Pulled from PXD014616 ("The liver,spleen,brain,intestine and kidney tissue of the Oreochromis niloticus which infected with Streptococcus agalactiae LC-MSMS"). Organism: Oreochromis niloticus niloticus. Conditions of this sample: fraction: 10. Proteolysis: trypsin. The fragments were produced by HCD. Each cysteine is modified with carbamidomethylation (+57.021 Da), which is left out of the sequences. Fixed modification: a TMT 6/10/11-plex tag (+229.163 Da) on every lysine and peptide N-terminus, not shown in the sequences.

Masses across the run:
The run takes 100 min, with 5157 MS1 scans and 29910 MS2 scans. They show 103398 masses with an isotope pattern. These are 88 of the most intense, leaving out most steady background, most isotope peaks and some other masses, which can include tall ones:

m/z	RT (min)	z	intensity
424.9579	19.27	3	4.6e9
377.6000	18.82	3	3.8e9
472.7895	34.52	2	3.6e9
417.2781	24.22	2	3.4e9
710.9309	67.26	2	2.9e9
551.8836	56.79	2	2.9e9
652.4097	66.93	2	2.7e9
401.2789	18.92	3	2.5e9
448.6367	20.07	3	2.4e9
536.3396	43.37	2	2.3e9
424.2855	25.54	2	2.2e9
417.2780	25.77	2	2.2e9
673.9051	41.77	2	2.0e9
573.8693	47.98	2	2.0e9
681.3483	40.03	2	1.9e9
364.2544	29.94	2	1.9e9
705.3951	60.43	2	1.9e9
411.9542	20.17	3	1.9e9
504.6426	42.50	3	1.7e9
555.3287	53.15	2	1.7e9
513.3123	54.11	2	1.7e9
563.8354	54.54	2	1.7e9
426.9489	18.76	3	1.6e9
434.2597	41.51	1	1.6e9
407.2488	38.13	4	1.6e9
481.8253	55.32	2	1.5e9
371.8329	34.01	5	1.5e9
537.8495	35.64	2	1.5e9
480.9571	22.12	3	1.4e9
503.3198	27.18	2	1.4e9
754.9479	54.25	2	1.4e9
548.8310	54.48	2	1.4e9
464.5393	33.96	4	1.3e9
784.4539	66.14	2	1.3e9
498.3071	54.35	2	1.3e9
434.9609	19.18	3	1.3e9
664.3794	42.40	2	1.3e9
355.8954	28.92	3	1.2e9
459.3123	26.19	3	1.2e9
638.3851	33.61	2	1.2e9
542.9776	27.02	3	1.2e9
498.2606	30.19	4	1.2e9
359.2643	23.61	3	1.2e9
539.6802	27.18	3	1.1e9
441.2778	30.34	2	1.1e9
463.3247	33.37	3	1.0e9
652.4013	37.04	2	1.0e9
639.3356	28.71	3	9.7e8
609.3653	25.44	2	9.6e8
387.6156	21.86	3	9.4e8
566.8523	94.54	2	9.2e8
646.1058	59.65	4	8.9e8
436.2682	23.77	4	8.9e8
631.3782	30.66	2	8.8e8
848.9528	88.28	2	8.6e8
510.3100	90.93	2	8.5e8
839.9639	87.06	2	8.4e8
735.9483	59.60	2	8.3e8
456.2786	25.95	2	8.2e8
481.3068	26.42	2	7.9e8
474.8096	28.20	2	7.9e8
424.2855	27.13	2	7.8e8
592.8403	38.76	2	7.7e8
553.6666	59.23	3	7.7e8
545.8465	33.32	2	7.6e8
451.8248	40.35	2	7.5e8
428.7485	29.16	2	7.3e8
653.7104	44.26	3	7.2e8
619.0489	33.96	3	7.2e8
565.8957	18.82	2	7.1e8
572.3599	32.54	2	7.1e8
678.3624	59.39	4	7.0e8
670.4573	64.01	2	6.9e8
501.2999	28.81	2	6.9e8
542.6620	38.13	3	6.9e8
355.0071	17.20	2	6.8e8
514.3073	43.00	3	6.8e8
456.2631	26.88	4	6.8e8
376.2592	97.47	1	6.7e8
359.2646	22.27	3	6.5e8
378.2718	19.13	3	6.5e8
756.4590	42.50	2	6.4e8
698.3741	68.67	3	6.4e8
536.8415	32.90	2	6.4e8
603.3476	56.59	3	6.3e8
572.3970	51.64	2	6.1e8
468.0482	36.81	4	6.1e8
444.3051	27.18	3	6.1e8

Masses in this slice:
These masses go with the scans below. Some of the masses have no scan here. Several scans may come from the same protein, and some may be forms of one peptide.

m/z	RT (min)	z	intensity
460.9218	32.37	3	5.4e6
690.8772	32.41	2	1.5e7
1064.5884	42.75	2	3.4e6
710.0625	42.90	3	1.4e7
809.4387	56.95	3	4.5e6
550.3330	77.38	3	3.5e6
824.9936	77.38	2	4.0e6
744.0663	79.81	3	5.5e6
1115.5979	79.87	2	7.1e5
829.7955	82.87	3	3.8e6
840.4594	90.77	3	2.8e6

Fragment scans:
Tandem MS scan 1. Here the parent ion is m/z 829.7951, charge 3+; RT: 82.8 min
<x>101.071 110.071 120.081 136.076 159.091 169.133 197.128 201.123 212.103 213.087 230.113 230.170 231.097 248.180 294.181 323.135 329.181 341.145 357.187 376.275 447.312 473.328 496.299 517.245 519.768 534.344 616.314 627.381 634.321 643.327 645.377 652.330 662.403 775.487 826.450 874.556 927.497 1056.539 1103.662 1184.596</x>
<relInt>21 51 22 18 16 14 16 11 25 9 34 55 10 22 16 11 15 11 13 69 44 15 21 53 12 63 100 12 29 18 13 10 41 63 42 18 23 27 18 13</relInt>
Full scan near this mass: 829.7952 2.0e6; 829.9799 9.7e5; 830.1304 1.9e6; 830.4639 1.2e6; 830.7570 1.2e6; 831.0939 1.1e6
Suggested sequence: GDDVPLTEQTVTQVLQSAK [very strong]
Ions assigned:
mz,ion
101.071,Imm-Q
169.133,VP-CO internal
197.128,VP internal
201.123,TV internal
212.103,QT-H2O internal
213.087,TE-H2O internal
230.113,QT internal
230.170,intact tag
231.097,TE internal
329.181,QTV internal
376.275,y1
447.312,y2
517.245,b3
534.344,y3
616.314,b4
645.377,y4-NH3
662.403,y4
775.487,y5
826.450,b6
874.556,y6
927.497,b7
1056.539,b8
1103.662,y8
1184.596,b9

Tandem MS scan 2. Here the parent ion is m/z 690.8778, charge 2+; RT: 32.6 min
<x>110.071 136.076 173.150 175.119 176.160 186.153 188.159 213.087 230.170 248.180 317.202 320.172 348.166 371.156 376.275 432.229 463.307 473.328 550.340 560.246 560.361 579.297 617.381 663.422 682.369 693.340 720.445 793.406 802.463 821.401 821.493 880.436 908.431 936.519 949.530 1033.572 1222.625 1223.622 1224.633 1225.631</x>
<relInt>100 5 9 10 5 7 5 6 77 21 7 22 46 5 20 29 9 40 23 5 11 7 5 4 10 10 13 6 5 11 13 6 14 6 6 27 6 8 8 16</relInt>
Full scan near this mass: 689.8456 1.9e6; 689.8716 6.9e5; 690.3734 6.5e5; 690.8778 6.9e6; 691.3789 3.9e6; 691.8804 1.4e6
Suggested sequence: SDFNQSPK [very strong]
Ions assigned:
mz,ion
230.170,intact tag
317.202,b1
376.275,y1
432.229,b2
473.328,y2
560.361,y3
579.297,b3
682.369,parent-NH3++
693.340,b4
793.406,a5
802.463,y5
821.401,b5
880.436,a6
908.431,b6
949.530,y6

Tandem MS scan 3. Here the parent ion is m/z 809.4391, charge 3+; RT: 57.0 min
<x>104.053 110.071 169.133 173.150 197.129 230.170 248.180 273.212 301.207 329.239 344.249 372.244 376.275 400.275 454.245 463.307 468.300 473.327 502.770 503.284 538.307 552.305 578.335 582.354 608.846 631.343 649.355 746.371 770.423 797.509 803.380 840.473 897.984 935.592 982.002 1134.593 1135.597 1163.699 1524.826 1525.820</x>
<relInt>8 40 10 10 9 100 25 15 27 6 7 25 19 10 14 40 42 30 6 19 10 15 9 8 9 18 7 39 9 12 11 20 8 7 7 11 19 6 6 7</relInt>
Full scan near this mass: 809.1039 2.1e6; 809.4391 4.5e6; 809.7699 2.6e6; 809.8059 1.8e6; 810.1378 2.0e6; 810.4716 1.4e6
Suggested sequence: AAMQN[+0.9840]GMASAVLDKDSK as its M+1 isotope [strong]
Ions assigned:
mz,ion
104.053,Imm-M
230.170,intact tag
273.212,a1
301.207,b1
344.249,a2
372.244,b2
376.275,y1
463.307,y2
468.300,y4++
503.284,b3
578.335,y3
582.354,y6++
631.343,b4
746.371,b5
840.473,y12++
897.984,y13++
935.592,y4
982.002,b15++
1163.699,y6

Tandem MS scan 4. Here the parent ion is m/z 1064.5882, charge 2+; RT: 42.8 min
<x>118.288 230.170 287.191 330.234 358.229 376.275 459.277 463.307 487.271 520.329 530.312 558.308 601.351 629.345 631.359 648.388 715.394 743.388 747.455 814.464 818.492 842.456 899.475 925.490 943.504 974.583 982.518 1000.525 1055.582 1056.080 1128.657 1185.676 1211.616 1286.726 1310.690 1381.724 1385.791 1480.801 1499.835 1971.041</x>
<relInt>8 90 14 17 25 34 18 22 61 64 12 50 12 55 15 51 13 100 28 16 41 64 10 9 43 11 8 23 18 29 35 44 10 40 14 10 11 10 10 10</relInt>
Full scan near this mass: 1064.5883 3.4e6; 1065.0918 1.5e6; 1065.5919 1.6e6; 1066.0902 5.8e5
Suggested sequence: GAEAANVTGPGGVAVQGSK [very strong]
Ions assigned:
mz,ion
230.170,intact tag
287.191,b1
330.234,a2
358.229,b2
376.275,y1
459.277,a3
463.307,y2
487.271,b3
520.329,y3
530.312,a4
558.308,b4
601.351,a5
629.345,b5
631.359,y4-NH3
648.388,y4
715.394,a6
743.388,b6
747.455,y5
814.464,a7
818.492,y6
842.456,b7
925.490,b8-H2O
943.504,b8
974.583,y8
982.518,b9-H2O
1000.525,b9
1055.582,parent-H2O++
1056.080,parent-NH3++
1128.657,y10
1185.676,y11
1211.616,b12
1286.726,y12
1310.690,b13
1381.724,b14
1385.791,y13
1480.801,b15
1499.835,y14

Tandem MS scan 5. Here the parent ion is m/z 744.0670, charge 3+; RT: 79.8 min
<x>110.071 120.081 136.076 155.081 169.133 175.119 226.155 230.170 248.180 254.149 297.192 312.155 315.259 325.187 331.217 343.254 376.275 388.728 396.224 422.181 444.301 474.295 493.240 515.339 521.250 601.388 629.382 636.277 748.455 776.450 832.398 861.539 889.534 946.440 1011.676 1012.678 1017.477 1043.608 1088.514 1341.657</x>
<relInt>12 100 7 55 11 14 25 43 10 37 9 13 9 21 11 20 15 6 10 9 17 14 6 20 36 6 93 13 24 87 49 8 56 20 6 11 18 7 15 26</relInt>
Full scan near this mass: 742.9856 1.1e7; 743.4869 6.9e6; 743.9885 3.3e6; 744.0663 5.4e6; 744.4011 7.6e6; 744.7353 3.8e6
Suggested sequence: TIANFLPGVAANPVDVSCR [very strong]
Ions assigned:
mz,ion
120.081,Imm-F
155.081,PG internal
175.119,y1
230.170,intact tag
254.149,PGV internal
312.155,PVD internal
325.187,PGVA internal
331.217,b1
396.224,PGVAA internal
422.181,y3
444.301,b2
515.339,b3
521.250,y4
601.388,a4
629.382,b4
636.277,y5
748.455,a5
776.450,b5
832.398,y7
861.539,a6
889.534,b6
946.440,y8
1017.477,y9
1043.608,b8
1088.514,y10
1341.657,y13

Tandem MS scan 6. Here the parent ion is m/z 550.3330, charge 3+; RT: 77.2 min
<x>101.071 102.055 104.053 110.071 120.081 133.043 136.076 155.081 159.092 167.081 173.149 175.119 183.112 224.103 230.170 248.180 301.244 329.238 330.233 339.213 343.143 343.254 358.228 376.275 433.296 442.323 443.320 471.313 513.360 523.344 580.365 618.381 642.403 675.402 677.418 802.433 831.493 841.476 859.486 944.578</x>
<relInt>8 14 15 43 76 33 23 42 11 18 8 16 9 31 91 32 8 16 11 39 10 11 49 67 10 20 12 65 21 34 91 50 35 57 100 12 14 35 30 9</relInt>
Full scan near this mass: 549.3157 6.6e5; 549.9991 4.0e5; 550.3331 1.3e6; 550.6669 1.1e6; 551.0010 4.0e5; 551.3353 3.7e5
Suggested sequence: QLFGPSIPGFK [very strong]
Ions assigned:
mz,ion
101.071,Imm-Q
120.081,Imm-F
155.081,GP internal
230.170,intact tag
330.233,a1
339.213,y4++
358.228,b1
376.275,y1
443.320,a2
471.313,b2
523.344,y2
580.365,y3
618.381,b3
675.402,b4
677.418,y4
831.493,a6
841.476,b6-H2O
859.486,b6

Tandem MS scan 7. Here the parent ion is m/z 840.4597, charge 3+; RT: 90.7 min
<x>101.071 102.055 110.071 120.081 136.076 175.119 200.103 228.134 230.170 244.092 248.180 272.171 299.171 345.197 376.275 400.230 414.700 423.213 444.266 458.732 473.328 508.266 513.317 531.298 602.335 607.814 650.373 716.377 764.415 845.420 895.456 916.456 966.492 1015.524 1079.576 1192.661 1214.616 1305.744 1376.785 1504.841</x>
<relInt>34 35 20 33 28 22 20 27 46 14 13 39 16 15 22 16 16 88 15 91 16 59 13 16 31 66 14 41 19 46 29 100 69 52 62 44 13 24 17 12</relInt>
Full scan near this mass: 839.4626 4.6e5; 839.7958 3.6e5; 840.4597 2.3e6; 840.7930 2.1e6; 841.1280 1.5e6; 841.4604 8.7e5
Suggested sequence: DVSANEAVQALLIAMNHLQPR [very strong]
Ions assigned:
mz,ion
101.071,Imm-Q
102.055,Imm-E
110.071,Imm-H
175.119,y1
200.103,QA internal
228.134,VQ internal
230.170,intact tag
244.092,NE internal
272.171,y2
299.171,AVQ internal
345.197,b1
400.230,y3
444.266,b2
513.317,y4
531.298,b3
602.335,b4
650.373,y5
716.377,b5
764.415,y6
845.420,b6
895.456,y7
916.456,b7
966.492,y8
1015.524,b8
1079.576,y9
1192.661,y10
1214.616,b10
1305.744,y11
1376.785,y12
1504.841,y13

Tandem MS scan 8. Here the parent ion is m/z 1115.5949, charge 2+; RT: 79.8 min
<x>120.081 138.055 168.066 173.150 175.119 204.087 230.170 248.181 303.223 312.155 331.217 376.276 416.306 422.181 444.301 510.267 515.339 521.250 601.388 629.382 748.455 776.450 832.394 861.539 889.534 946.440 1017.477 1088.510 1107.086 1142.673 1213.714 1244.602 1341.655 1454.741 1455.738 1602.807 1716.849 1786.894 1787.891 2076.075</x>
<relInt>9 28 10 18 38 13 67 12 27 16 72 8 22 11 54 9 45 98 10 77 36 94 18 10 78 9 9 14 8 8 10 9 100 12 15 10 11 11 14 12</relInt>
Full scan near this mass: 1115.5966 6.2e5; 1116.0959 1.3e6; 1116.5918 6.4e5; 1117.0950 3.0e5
The same neutral mass as scan 5, in a different charge state and at about the same time. The peaks in common include that scan's y1, y3, y4, y7, y8, y9, y10 and y13.
Suggested sequence: TIANFLPGVAANPVDVSCR [very strong]
Ions assigned:
mz,ion
120.081,Imm-F
175.119,y1
230.170,intact tag
303.223,a1
312.155,PVD internal
331.217,b1
416.306,a2
422.181,y3
444.301,b2
510.267,PGVAAN internal
515.339,b3
521.250,y4
601.388,a4
629.382,b4
748.455,a5
776.450,b5
832.394,y7
861.539,a6
889.534,b6
946.440,y8
1017.477,y9
1088.510,y10
1107.086,parent-NH3++
1142.673,b9
1213.714,b10
1244.602,y12
1341.655,y13
1454.741,y14
1455.738,y14 isotope
1786.894,y17
1787.891,y17 isotope

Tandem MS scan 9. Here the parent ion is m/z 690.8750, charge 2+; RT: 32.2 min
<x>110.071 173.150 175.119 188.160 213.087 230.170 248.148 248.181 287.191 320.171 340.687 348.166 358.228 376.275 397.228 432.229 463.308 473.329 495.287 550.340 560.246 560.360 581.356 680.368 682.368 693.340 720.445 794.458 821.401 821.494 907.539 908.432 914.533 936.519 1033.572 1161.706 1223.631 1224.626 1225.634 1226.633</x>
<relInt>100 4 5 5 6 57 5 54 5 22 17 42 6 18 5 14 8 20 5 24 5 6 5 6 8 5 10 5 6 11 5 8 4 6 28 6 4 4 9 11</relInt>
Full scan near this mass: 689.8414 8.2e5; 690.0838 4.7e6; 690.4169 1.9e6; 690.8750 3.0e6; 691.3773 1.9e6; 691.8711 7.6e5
Same precursor as scan 2 and at about the same time. Recurring here: scan 2's b2, b4, b5, b6, y1, y2 and y3.
Suggested sequence: SDFNQSPK [strong]
Ions assigned:
mz,ion
230.170,intact tag
376.275,y1
432.229,b2
473.329,y2
560.360,y3
682.368,parent-NH3++
693.340,b4
821.401,b5
908.432,b6

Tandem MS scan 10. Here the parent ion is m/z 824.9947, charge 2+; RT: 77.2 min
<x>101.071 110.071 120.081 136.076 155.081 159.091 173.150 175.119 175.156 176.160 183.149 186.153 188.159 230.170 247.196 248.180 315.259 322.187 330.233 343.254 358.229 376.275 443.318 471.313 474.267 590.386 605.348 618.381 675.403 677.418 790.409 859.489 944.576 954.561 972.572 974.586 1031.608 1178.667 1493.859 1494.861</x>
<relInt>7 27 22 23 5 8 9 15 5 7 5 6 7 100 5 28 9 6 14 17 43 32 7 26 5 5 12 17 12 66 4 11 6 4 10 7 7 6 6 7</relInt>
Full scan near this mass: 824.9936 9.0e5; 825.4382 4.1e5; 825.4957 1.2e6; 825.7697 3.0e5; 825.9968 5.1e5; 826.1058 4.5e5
Same neutral mass as scan 6, at another charge and at about the same time. The peaks in common include that scan's b1, b2, b3, b4, b6, y1 and y4.
Suggested sequence: QLFGPSIPGFK [very strong]
Ions assigned:
mz,ion
101.071,Imm-Q
120.081,Imm-F
155.081,GP internal
230.170,intact tag
330.233,a1
358.229,b1
376.275,y1
443.318,a2
471.313,b2
590.386,a3
618.381,b3
675.403,b4
677.418,y4
859.489,b6
944.576,a7
954.561,b7-H2O
972.572,b7
974.586,y7
1031.608,y8
1178.667,y9

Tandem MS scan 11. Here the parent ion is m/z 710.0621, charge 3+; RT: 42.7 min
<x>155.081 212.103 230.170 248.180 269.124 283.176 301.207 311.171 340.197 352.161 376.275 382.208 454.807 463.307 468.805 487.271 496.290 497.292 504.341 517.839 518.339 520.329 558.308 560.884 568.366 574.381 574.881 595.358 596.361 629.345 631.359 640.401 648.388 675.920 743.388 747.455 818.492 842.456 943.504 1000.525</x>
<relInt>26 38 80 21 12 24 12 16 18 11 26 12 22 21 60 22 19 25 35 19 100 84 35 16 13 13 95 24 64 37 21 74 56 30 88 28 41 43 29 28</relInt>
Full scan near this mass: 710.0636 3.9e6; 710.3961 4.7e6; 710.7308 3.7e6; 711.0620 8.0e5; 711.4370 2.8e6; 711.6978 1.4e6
Same neutral mass as scan 4, at another charge and at about the same time. Shared peaks include that scan's b8, b9, y1, y2, y3, y4, y5 and y6.
Suggested sequence: GAEAANVTGPGGVAVQGSK [very strong]
Ions assigned:
mz,ion
212.103,GPG internal
230.170,intact tag
269.124,GPGG internal
311.171,PGGV internal
376.275,y1
382.208,PGGVA internal
463.307,y2
487.271,b3
520.329,y3
558.308,b4
629.345,b5
631.359,y4-NH3
648.388,y4
743.388,b6
747.455,y5
818.492,y6
842.456,b7
943.504,b8
1000.525,b9

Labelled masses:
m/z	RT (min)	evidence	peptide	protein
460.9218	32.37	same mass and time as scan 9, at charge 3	SDFNQSPK	vtg3
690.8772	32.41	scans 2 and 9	SDFNQSPK	vtg3
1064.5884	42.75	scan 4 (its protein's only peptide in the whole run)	GAEAANVTGPGGVAVQGSK	YBX1 (rests on one peptide)
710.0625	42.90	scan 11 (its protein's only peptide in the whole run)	GAEAANVTGPGGVAVQGSK	YBX1 (rests on one peptide)
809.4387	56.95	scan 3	AAMQN[+0.9840]GMASAVLDKDSK as its M+1 isotope	vtg3
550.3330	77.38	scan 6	QLFGPSIPGFK	vtg3
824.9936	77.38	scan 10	QLFGPSIPGFK	vtg3
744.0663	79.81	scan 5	TIANFLPGVAANPVDVSCR	vtg3
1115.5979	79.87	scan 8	TIANFLPGVAANPVDVSCR	vtg3
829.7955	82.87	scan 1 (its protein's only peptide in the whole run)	GDDVPLTEQTVTQVLQSAK	COPZ1 (rests on one peptide)
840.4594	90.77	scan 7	DVSANEAVQALLIAMNHLQPR	vtg3

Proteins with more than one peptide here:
- Scans 2, 3, 5, 6, 7, 8, 9 and 10: 5 peptides of Vitellogenin 3, phosvitinless (vtg3, A0A669BEG9). These scans cover residues 109-116, 214-230, 411-431, 517-535 and 710-720 of its 1271 residues.